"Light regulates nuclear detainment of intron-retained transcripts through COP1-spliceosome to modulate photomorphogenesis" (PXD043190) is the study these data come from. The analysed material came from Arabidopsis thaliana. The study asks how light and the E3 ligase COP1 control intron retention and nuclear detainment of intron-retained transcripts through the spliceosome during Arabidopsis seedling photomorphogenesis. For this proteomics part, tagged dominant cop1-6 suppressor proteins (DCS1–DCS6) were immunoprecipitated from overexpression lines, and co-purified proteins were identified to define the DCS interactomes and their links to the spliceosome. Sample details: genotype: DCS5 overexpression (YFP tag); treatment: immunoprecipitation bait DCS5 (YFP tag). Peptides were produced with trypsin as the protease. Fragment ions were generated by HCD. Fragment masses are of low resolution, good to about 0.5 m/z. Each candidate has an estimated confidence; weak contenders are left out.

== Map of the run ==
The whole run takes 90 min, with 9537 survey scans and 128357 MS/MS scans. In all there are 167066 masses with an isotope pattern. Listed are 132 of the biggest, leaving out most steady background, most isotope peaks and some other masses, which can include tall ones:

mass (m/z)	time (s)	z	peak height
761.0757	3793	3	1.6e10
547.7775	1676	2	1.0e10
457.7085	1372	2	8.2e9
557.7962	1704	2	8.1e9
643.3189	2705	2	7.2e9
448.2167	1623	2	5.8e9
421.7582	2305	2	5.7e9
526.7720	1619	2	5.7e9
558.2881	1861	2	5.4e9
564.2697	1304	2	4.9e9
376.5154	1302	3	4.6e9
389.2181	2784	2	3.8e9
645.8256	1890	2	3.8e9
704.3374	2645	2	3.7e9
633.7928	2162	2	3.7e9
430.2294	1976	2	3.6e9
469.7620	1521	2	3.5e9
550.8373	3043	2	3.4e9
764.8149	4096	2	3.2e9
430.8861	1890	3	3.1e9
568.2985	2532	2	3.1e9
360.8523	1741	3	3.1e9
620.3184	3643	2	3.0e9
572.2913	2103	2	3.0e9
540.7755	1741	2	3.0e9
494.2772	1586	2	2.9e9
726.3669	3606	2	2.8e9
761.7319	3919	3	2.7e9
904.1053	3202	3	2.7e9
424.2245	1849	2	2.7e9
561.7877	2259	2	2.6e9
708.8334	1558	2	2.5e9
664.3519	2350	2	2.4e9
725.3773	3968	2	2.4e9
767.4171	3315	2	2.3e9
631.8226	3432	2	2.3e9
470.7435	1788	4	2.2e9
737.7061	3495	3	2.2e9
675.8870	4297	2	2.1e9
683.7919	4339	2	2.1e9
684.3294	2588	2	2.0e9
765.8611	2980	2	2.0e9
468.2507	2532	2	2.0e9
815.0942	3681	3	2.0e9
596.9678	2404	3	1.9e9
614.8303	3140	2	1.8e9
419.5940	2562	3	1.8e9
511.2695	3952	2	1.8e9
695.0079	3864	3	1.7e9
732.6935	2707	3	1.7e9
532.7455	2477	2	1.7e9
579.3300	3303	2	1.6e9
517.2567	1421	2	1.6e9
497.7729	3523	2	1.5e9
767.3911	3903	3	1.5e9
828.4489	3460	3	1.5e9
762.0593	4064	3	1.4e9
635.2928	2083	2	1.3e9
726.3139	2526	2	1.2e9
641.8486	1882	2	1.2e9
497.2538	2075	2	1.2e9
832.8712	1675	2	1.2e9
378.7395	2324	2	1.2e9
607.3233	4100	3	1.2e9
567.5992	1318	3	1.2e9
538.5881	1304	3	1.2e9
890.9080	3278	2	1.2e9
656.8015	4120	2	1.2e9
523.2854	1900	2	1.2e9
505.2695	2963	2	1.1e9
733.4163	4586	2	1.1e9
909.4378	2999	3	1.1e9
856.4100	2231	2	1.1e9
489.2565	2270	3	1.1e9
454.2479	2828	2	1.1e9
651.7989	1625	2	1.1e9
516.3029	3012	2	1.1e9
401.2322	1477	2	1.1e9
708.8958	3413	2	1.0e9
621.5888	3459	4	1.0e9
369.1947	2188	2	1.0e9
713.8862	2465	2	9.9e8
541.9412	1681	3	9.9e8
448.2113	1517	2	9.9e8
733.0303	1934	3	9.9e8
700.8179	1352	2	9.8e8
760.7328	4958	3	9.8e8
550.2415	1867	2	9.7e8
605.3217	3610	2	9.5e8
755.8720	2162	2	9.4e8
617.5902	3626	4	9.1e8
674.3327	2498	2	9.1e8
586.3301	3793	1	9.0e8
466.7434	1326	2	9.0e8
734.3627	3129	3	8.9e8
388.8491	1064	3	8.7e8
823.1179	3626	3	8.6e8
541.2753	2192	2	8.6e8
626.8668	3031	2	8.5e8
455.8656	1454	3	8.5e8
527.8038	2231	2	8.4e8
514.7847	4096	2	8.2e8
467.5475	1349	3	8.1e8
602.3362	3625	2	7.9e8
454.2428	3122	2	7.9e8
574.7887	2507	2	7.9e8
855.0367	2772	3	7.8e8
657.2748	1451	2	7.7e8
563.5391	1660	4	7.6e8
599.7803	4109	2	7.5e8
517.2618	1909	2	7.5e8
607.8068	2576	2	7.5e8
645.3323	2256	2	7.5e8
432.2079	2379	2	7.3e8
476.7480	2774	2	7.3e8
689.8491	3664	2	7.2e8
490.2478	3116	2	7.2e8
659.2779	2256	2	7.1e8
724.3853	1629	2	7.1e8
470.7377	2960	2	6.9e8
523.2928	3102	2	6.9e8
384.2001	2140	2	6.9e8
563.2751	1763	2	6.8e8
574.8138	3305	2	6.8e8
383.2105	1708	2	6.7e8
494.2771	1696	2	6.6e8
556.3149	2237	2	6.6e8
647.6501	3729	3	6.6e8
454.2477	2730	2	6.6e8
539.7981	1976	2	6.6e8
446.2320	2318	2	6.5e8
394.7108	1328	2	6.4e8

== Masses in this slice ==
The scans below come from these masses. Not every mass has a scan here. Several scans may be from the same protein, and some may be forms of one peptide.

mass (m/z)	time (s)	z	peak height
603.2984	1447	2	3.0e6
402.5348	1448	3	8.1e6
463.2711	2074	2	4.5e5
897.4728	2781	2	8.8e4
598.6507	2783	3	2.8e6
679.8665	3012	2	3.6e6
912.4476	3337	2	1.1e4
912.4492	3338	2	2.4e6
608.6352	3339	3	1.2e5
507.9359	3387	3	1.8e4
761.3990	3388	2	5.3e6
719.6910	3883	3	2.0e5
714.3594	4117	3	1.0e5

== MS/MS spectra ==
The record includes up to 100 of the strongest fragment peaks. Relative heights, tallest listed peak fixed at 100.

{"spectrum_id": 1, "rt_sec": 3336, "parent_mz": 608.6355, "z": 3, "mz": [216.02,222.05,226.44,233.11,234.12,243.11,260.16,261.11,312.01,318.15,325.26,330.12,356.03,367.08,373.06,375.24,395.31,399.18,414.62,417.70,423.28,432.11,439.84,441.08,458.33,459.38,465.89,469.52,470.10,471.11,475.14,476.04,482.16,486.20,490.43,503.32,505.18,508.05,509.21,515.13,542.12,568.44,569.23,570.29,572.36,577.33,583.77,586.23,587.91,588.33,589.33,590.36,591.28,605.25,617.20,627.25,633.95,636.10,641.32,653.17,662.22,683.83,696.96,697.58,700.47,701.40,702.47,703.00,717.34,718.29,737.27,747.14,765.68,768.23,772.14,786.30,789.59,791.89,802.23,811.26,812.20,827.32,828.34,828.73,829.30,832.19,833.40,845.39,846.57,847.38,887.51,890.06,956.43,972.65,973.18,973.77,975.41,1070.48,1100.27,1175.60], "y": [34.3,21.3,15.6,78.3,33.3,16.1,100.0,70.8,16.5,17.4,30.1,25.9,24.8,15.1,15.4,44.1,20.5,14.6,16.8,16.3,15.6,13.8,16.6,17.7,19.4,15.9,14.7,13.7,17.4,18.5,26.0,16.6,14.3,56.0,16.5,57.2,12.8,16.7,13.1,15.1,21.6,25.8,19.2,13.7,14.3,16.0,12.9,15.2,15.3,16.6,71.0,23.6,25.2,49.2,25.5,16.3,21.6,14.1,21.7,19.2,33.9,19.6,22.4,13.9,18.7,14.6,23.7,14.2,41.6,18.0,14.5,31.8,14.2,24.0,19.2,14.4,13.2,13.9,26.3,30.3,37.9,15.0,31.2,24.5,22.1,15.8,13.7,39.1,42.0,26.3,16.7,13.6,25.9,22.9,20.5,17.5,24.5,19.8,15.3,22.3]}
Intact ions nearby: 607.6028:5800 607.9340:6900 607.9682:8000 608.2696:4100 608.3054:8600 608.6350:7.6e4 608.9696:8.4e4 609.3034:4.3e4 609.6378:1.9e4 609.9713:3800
ID: FLGNAFGGSQQQDVDLK, 99%
Annotated peaks: [(260.16, "y2"), (375.24, "y3"), (589.33, "y5"), (717.34, "y6"), (845.39, "y7"), (587.91, "y11(2+)"), (696.96, "y13(2+)"), (318.15, "b3"), (432.11, "b4"), (503.32, "b5"), (490.43, "b10(2+)"), (828.34, "y7-NH3"), (486.20, "b5-NH3"), (233.11, "a2"), (243.11, "b2-H2O or y2-NH3"), (590.36, "y5 isotope"), (718.29, "y6 isotope")]

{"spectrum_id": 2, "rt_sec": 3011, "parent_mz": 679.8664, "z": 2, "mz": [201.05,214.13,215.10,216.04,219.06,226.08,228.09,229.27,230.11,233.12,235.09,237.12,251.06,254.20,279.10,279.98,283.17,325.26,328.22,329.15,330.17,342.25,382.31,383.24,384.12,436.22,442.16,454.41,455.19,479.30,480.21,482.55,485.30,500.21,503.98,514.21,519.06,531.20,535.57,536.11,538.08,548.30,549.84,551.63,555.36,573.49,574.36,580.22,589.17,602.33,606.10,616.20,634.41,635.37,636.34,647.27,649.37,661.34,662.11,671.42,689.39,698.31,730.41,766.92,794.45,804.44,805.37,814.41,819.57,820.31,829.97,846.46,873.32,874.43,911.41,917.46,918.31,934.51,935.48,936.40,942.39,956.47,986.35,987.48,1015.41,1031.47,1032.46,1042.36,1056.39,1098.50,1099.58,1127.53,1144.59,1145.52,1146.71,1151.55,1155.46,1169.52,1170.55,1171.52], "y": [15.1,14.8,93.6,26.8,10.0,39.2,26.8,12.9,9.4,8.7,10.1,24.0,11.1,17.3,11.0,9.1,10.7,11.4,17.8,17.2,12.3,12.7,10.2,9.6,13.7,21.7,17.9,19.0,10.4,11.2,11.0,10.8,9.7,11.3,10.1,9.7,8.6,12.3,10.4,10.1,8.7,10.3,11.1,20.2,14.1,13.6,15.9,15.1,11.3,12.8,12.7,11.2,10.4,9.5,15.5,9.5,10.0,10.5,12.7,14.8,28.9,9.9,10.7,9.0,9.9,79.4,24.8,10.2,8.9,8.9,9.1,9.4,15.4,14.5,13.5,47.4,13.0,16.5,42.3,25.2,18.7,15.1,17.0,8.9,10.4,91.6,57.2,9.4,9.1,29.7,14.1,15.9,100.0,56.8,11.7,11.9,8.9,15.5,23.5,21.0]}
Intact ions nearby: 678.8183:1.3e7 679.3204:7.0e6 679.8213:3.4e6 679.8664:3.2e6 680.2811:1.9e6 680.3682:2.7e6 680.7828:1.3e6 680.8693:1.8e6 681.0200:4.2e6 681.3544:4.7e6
ID: TIINLDDRTQVA, 99%
Annotated peaks: [(574.36, "y5"), (689.39, "y6"), (804.44, "y7"), (917.46, "y8"), (1031.47, "y9"), (1144.59, "y10"), (215.10, "b2"), (328.22, "b3"), (442.16, "b4"), (555.36, "b5"), (1170.55, "b10"), (1127.53, "y10-NH3"), (805.37, "y7 isotope"), (918.31, "y8 isotope"), (1032.46, "y9 isotope"), (1145.52, "y10 isotope"), (1171.52, "b10 isotope")]

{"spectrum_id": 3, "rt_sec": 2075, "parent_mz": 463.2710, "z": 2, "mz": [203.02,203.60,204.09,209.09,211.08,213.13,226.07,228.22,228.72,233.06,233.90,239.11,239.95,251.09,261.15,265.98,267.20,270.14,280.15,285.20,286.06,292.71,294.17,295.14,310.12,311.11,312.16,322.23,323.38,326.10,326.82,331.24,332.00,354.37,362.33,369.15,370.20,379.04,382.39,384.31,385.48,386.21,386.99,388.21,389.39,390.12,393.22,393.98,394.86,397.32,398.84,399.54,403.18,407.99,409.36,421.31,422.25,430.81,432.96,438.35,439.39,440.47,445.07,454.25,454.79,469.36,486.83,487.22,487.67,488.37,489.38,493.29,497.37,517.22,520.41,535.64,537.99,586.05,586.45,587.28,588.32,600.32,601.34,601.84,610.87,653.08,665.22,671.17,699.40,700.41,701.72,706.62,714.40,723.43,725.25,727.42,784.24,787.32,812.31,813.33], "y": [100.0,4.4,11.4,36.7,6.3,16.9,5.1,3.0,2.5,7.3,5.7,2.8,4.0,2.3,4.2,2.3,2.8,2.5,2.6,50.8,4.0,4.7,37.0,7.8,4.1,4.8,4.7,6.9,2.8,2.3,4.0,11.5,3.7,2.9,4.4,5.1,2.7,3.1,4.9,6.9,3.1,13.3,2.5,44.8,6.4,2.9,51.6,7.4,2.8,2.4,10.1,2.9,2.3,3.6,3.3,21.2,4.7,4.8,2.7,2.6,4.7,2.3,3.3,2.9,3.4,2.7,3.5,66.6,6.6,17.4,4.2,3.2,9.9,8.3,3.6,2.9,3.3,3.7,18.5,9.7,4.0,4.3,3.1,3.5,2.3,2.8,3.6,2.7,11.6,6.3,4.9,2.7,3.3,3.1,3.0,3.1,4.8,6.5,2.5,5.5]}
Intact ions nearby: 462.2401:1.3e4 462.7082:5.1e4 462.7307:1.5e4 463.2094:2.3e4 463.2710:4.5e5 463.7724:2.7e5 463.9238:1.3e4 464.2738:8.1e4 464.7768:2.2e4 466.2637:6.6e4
ID: EPLVVGKPS, 70%; alternatively EPIVVGKPS, 25%
The I/L forms fit the peaks equally well.
Annotated peaks (top candidate): [(203.02, "y2"), (331.24, "y3"), (388.21, "y4"), (487.22, "y5"), (586.45, "y6"), (294.17, "y6(2+)"), (699.40, "y7"), (398.84, "y8(2+)"), (723.43, "b7"), (209.09, "b2-H2O"), (322.23, "b3-H2O"), (421.31, "b4-H2O"), (389.39, "y4 isotope"), (422.25, "b4-H2O isotope"), (700.41, "y7 isotope")]

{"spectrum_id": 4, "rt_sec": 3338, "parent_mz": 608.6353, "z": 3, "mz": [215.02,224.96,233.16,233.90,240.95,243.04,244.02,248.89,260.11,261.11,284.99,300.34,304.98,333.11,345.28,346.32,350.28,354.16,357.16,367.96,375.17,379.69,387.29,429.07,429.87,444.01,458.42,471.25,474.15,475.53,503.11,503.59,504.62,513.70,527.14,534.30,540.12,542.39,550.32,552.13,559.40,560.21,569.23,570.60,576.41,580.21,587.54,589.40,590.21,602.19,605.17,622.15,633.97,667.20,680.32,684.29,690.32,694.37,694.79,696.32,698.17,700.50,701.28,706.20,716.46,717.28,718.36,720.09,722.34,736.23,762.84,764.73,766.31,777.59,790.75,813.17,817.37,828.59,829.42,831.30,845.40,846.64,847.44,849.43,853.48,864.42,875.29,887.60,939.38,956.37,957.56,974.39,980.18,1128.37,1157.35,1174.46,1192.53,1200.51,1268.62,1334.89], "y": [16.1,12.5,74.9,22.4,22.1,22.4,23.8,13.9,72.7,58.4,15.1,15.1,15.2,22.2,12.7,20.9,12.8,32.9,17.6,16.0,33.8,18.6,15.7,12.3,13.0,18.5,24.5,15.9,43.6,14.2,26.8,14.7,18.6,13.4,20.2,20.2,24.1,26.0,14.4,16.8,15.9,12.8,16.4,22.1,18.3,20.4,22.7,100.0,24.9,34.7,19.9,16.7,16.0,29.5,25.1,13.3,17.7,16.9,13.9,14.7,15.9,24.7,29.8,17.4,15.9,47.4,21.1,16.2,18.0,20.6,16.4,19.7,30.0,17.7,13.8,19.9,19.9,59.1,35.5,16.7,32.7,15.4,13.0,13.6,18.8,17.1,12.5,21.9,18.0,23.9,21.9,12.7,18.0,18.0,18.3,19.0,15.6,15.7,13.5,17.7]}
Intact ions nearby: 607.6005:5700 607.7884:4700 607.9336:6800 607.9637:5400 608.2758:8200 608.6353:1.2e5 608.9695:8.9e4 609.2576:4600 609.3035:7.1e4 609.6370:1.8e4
Same precursor as scan 1 and at about the same time. Shared peaks include scan 1's b5, y2, y3, y5, y6 and y7.
ID: FLGNAFGGSQQQDVDLK, 99%
Annotated peaks: [(260.11, "y2"), (375.17, "y3"), (474.15, "y4"), (589.40, "y5"), (717.28, "y6"), (845.40, "y7"), (559.40, "y10(2+)"), (1174.46, "y11"), (503.11, "b5"), (354.16, "b7(2+)"), (357.16, "y3-H2O"), (233.16, "a2"), (243.04, "b2-H2O or y2-NH3"), (590.21, "y5 isotope"), (718.36, "y6 isotope")]

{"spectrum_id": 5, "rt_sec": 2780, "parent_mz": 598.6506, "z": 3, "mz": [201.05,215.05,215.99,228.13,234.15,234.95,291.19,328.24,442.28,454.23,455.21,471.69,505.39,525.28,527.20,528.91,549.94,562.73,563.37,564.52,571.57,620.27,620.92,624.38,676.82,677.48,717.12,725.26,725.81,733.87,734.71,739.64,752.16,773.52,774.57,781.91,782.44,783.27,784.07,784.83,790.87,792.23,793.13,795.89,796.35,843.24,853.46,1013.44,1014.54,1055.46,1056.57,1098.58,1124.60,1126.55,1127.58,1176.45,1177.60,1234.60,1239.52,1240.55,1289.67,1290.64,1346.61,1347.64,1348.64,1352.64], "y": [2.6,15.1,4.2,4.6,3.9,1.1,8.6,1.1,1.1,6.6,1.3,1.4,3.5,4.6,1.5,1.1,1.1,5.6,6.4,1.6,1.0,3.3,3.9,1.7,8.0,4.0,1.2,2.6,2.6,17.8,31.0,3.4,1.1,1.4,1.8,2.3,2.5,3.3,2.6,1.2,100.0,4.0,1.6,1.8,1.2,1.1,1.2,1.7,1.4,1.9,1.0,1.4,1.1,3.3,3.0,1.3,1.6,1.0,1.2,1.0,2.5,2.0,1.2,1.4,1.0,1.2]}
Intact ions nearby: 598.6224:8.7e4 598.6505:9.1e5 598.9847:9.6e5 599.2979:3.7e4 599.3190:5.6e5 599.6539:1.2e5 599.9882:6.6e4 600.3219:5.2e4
Against scan 2, this peptide measures about 435.21 Da heavier. The peaks in common include scan 2's b2. Moved by the same mass: scan 2's y6 to 1124.60 (y10 here), y8 to 1352.64 (y12 here).
ID: TIINLDDRTQVAYGSK, 99%
Annotated peaks: [(234.15, "y2"), (291.19, "y3"), (454.23, "y4"), (525.28, "y5"), (853.46, "y8"), (505.39, "y9(2+)"), (1124.60, "y10"), (562.73, "y10(2+)"), (620.27, "y11(2+)"), (1352.64, "y12"), (676.82, "y12(2+)"), (733.87, "y13(2+)"), (790.87, "y14(2+)"), (215.05, "b2"), (455.21, "y4 isotope")]

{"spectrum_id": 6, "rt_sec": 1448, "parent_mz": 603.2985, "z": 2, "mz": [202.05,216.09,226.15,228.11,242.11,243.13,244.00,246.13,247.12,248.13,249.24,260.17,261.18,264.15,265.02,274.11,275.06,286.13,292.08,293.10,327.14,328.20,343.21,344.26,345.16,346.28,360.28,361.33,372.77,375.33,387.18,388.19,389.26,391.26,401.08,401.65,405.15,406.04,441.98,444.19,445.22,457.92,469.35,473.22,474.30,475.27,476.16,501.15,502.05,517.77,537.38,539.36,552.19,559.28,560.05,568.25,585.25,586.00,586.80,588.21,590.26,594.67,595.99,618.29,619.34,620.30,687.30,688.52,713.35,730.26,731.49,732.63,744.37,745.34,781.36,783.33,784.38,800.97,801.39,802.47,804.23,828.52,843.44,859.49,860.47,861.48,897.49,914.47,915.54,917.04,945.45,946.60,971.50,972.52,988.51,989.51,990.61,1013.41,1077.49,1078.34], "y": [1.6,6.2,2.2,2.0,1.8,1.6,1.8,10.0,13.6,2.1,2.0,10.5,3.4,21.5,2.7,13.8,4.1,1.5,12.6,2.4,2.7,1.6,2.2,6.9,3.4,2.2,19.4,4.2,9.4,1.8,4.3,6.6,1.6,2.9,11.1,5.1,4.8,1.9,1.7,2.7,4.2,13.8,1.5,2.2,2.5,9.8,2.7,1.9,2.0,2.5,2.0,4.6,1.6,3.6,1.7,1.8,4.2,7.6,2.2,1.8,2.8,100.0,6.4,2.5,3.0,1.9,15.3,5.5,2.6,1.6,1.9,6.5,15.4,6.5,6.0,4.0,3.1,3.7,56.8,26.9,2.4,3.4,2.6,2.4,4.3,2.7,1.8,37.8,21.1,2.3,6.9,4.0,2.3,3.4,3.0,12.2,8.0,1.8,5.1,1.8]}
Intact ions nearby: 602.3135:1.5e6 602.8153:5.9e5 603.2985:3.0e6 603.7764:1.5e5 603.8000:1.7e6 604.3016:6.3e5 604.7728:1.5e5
ID: QYLGGPDDGKR, 99%
Annotated peaks: [(360.28, "y3"), (475.27, "y4"), (590.26, "y5"), (687.30, "y6"), (744.37, "y7"), (372.77, "y7(2+)"), (801.39, "y8"), (401.08, "y8(2+)"), (914.47, "y9"), (457.92, "y9(2+)"), (1077.49, "y10"), (292.08, "b2"), (405.15, "b3"), (343.21, "y3-NH3"), (783.33, "y8-H2O"), (274.11, "b2-H2O"), (387.18, "b3-H2O"), (388.19, "b3-NH3"), (444.19, "b4-H2O"), (445.22, "b4-NH3"), (713.35, "b7-H2O"), (264.15, "a2"), (594.67, "parent-H2O(2+)"), (361.33, "y3 isotope"), (389.26, "b3-NH3 isotope"), (476.16, "y4 isotope"), (745.34, "y7 isotope"), (802.47, "y8 isotope"), (915.54, "y9 isotope"), (1078.34, "y10 isotope")]

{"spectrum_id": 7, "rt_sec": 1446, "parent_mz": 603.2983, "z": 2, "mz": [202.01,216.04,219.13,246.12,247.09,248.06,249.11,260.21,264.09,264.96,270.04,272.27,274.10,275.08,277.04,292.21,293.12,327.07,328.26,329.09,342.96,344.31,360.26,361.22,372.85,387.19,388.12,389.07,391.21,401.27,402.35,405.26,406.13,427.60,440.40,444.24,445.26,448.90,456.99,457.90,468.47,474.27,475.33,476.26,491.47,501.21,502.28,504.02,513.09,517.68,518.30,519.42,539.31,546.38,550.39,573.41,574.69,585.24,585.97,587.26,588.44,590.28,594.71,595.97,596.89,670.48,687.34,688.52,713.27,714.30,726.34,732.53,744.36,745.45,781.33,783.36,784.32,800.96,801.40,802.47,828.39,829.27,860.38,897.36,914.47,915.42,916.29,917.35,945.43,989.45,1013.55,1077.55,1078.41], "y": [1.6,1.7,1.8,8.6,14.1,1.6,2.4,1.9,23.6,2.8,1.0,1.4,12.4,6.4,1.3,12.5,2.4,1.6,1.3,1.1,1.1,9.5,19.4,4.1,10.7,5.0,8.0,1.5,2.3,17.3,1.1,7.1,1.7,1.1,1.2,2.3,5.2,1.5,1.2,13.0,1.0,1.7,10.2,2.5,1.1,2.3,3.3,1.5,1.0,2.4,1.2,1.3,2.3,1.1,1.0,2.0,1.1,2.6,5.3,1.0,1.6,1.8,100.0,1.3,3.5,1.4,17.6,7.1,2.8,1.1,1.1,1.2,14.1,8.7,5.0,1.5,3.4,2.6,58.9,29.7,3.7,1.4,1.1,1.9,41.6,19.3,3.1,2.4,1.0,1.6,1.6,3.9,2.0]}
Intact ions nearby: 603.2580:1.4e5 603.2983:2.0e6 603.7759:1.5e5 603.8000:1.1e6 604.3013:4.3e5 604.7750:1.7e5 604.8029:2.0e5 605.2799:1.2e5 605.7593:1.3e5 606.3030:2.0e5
The same precursor as scan 6 and at about the same time. The peaks in common include that scan's y6, y7, y7(2+), y8, y8(2+), y9, y9(2+) and y10.
ID: QYLGGPDDGKR, 99%
Annotated peaks: [(360.26, "y3"), (475.33, "y4"), (687.34, "y6"), (344.31, "y6(2+)"), (744.36, "y7"), (372.85, "y7(2+)"), (801.40, "y8"), (401.27, "y8(2+)"), (914.47, "y9"), (457.90, "y9(2+)"), (1077.55, "y10"), (539.31, "y10(2+)"), (292.21, "b2"), (405.26, "b3"), (784.32, "y8-NH3"), (274.10, "b2-H2O"), (387.19, "b3-H2O"), (388.12, "b3-NH3"), (444.24, "b4-H2O"), (445.26, "b4-NH3"), (501.21, "b5-H2O"), (502.28, "b5-NH3"), (713.27, "b7-H2O"), (828.39, "b8-H2O"), (264.09, "a2"), (594.71, "parent-H2O(2+)"), (361.22, "y3 isotope"), (389.07, "b3-NH3 isotope"), (406.13, "b3 isotope"), (476.26, "y4 isotope"), (688.52, "y6 isotope"), (745.45, "y7 isotope"), (802.47, "y8 isotope"), (829.27, "b8-H2O isotope"), (915.42, "y9 isotope"), (1078.41, "y10 isotope")]

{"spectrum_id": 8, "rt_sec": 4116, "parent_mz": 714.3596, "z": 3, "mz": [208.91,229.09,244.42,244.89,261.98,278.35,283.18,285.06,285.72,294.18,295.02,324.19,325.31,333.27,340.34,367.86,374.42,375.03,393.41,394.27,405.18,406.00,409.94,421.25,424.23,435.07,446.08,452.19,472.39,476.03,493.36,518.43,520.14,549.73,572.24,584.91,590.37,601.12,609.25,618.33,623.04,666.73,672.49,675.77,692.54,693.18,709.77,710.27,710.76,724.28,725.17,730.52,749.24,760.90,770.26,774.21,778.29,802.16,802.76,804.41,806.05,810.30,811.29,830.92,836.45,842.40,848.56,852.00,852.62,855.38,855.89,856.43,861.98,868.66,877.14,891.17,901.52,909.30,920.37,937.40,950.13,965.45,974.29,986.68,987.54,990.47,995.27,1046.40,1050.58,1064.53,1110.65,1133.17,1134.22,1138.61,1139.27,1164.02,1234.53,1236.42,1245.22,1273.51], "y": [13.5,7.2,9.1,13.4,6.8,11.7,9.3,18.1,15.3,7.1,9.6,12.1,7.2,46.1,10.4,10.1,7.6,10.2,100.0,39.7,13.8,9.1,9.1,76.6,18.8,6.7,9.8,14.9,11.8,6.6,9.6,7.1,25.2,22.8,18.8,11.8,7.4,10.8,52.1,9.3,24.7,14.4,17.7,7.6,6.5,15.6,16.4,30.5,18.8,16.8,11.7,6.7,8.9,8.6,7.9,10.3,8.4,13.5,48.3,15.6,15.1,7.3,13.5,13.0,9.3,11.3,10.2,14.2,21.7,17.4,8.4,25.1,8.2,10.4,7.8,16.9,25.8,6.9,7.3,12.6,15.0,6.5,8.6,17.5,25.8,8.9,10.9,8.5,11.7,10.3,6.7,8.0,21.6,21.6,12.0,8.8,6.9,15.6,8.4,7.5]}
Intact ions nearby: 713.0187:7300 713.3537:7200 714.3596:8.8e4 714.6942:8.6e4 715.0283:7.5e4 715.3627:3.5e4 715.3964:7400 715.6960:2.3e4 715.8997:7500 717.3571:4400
ID: EPLVVGKPSTFMMDYLADK, 99%
Annotated peaks: [(261.98, "y2"), (333.27, "y3"), (609.25, "y5"), (724.28, "y6"), (855.38, "y7"), (1234.53, "y10"), (710.27, "y12(2+)"), (774.21, "y13(2+)"), (802.76, "y14(2+)"), (852.00, "y15(2+)"), (901.52, "y16(2+)"), (340.34, "b3"), (848.56, "b15(2+)"), (421.25, "b4-H2O")]

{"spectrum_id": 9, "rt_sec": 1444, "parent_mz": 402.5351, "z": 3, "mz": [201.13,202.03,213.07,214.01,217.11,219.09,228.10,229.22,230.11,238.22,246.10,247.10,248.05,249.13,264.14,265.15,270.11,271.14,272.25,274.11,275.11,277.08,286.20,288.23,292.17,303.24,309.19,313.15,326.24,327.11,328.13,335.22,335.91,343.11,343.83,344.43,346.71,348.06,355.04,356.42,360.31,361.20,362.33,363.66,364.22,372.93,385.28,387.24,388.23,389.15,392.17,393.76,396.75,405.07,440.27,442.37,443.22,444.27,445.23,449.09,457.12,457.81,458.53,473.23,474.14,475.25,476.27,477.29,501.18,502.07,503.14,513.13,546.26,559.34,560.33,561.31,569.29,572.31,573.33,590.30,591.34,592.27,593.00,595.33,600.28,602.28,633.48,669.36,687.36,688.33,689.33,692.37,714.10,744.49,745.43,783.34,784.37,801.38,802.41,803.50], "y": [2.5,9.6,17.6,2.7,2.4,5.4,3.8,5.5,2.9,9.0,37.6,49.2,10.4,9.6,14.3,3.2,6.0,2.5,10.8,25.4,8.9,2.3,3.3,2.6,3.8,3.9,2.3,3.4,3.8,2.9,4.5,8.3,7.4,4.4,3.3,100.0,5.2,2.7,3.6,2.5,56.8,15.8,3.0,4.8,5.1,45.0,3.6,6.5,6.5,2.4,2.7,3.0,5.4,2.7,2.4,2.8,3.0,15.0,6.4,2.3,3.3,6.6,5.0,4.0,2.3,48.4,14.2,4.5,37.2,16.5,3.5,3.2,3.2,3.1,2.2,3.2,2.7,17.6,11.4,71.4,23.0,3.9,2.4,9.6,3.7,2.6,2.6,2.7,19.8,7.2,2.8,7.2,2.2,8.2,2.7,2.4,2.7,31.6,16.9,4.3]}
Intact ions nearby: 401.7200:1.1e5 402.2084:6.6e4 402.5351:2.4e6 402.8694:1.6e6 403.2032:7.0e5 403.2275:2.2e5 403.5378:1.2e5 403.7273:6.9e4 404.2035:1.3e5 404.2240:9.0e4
The same neutral mass as scan 6, at another charge and at about the same time. Shared peaks include that scan's b2, y3, y4, y5, y6, y7, y7(2+) and y8.
ID: QYLGGPDDGKR, 99%
Annotated peaks: [(303.24, "y2"), (360.31, "y3"), (475.25, "y4"), (238.22, "y4(2+)"), (590.30, "y5"), (687.36, "y6"), (344.43, "y6(2+)"), (744.49, "y7"), (372.93, "y7(2+)"), (801.38, "y8"), (292.17, "b2"), (572.31, "y5-H2O"), (335.22, "y6-H2O(2+)"), (274.11, "b2-H2O"), (444.27, "b4-H2O"), (264.14, "a2"), (361.20, "y3 isotope"), (476.27, "y4 isotope"), (591.34, "y5 isotope"), (688.33, "y6 isotope"), (745.43, "y7 isotope"), (802.41, "y8 isotope")]

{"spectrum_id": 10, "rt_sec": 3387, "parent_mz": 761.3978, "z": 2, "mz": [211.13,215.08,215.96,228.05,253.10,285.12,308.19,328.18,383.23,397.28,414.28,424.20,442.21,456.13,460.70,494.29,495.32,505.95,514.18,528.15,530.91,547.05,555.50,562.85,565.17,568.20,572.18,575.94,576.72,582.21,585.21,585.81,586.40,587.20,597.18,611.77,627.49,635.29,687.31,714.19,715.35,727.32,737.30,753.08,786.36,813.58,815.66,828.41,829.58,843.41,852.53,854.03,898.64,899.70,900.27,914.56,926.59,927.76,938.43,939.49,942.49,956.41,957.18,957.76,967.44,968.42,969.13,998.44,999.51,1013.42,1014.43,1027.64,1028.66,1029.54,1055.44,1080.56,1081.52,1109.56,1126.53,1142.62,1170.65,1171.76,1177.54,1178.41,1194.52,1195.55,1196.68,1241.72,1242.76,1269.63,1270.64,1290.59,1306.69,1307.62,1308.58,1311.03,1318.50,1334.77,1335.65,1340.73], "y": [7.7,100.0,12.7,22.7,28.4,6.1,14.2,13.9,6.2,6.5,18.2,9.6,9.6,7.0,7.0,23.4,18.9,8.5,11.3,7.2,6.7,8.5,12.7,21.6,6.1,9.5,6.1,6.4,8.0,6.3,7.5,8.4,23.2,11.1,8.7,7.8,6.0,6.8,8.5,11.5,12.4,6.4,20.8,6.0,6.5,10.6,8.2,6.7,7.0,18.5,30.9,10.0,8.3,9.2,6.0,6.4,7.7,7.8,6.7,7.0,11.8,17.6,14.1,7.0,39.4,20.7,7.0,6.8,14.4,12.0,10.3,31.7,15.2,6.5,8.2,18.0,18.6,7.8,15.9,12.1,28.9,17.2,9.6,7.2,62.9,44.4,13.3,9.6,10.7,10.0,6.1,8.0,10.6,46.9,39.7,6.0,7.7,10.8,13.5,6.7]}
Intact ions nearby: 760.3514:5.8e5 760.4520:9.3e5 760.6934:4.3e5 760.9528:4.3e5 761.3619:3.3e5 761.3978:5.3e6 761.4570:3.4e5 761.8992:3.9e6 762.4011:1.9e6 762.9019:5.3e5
Against scan 2, this peptide measures about 163.06 Da heavier. The peaks in common include scan 2's b2, b3, b4 and b10. Moved by the same mass: scan 2's y5 to 737.30 (y6 here), y6 to 852.53 (y7 here), y7 to 967.44 (y8 here), y8 to 1080.56 (y9 here), y9 to 1194.52 (y10 here).
ID: TIINLDDRTQVAY, 99%
Annotated peaks: [(253.10, "y2"), (737.30, "y6"), (852.53, "y7"), (967.44, "y8"), (1080.56, "y9"), (1194.52, "y10"), (1307.62, "y11"), (215.08, "b2"), (328.18, "b3"), (442.21, "b4"), (1170.65, "b10"), (585.81, "b10(2+)"), (1269.63, "b11"), (1340.73, "b12"), (1177.54, "y10-NH3"), (1290.59, "y11-NH3"), (424.20, "b4-H2O"), (414.28, "a4"), (1142.62, "a10"), (1241.72, "a11"), (968.42, "y8 isotope"), (1171.76, "b10 isotope"), (1178.41, "y10-NH3 isotope"), (1195.55, "y10 isotope"), (1270.64, "b11 isotope"), (1308.58, "y11 isotope")]

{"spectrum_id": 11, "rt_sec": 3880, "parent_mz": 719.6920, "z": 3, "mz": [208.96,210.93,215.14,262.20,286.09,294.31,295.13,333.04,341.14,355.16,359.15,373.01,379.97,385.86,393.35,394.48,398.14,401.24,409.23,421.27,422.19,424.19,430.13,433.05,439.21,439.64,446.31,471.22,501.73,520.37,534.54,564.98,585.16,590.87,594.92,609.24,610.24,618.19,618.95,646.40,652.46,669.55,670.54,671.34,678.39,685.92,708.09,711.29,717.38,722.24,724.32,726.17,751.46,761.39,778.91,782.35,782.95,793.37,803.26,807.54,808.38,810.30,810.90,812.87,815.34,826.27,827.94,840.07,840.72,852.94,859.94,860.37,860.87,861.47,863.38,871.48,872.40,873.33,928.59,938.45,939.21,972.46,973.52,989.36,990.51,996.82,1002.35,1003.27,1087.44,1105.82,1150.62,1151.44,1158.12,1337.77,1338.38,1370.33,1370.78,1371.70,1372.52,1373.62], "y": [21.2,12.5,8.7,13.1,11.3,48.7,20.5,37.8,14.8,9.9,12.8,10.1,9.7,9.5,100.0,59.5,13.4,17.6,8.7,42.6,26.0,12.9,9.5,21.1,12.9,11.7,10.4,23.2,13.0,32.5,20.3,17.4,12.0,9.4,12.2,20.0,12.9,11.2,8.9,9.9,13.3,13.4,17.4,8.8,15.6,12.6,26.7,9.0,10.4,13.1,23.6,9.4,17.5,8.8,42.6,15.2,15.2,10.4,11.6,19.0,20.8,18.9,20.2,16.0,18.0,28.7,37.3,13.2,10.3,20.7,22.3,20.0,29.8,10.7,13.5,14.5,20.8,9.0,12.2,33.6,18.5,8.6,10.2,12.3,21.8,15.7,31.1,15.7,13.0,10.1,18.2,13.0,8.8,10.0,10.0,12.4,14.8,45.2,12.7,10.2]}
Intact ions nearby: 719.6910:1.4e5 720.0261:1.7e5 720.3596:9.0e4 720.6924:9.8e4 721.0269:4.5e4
Relative to scan 8, the neutral mass is about 16.00 Da heavier. Recurring here: that scan's y2, y3, y5 and y6. Shifted by that mass, divided by the ion's charge: scan 8's y7 to 871.48, y14(2+) to 810.30, y15(2+) to 859.94.
ID: EPLVVGKPSTFMM(+15.99)DYLADK, 90%; alternatively EPLVVGKPSTFM(+15.99)MDYLADK, 5%
These differ only in where the modification sits.
Annotated peaks (top candidate): [(262.20, "y2"), (333.04, "y3"), (446.31, "y4"), (609.24, "y5"), (724.32, "y6"), (871.48, "y7"), (1002.35, "y8"), (669.55, "y11(2+)"), (810.30, "y14(2+)"), (859.94, "y15(2+)"), (439.21, "b4"), (717.38, "b13(2+)"), (421.27, "b4-H2O"), (520.37, "b5-H2O"), (1003.27, "y8 isotope")]

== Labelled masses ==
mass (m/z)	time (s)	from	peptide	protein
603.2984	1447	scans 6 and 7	QYLGGPDDGKR	PGLP1B (or a close relative)
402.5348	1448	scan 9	QYLGGPDDGKR	PGLP1B (or a close relative)
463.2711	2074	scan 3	EPLVVGKPS (I or L uncertain)	PGLP1B (or a close relative)
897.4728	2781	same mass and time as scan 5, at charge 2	TIINLDDRTQVAYGSK	At3g55800
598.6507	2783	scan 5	TIINLDDRTQVAYGSK	At3g55800
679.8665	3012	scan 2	TIINLDDRTQVA	At3g55800
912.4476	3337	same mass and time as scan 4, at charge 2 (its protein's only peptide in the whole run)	FLGNAFGGSQQQDVDLK	Alpha/beta-Hydrolases superfamily protein (A4IJ41) (rests on one peptide)
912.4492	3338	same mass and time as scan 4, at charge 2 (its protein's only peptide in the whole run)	FLGNAFGGSQQQDVDLK	Alpha/beta-Hydrolases superfamily protein (A4IJ41) (rests on one peptide)
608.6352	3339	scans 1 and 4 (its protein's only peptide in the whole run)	FLGNAFGGSQQQDVDLK	Alpha/beta-Hydrolases superfamily protein (A4IJ41) (rests on one peptide)
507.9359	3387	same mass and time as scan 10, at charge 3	TIINLDDRTQVAY	At3g55800
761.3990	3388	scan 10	TIINLDDRTQVAY	At3g55800
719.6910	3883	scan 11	EPLVVGKPSTFMM(+15.99)DYLADK (site uncertain)	PGLP1B (or a close relative)
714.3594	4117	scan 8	EPLVVGKPSTFMMDYLADK	PGLP1B (or a close relative)

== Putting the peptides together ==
- Scans 2, 5 and 10: 3 peptides of Sedoheptulose-1,7-bisphosphatase, chloroplastic (At3g55800, P46283). These scans cover residues 353-368 of its 393 residues.
- Scans 3, 6, 7, 8, 9 and 11: 3 peptides of Phosphoglycolate phosphatase 1B, chloroplastic (PGLP1B, P0DKC4). These scans cover residues 184-194 and 275-293 of its 362 residues. Each could also come from a close relative.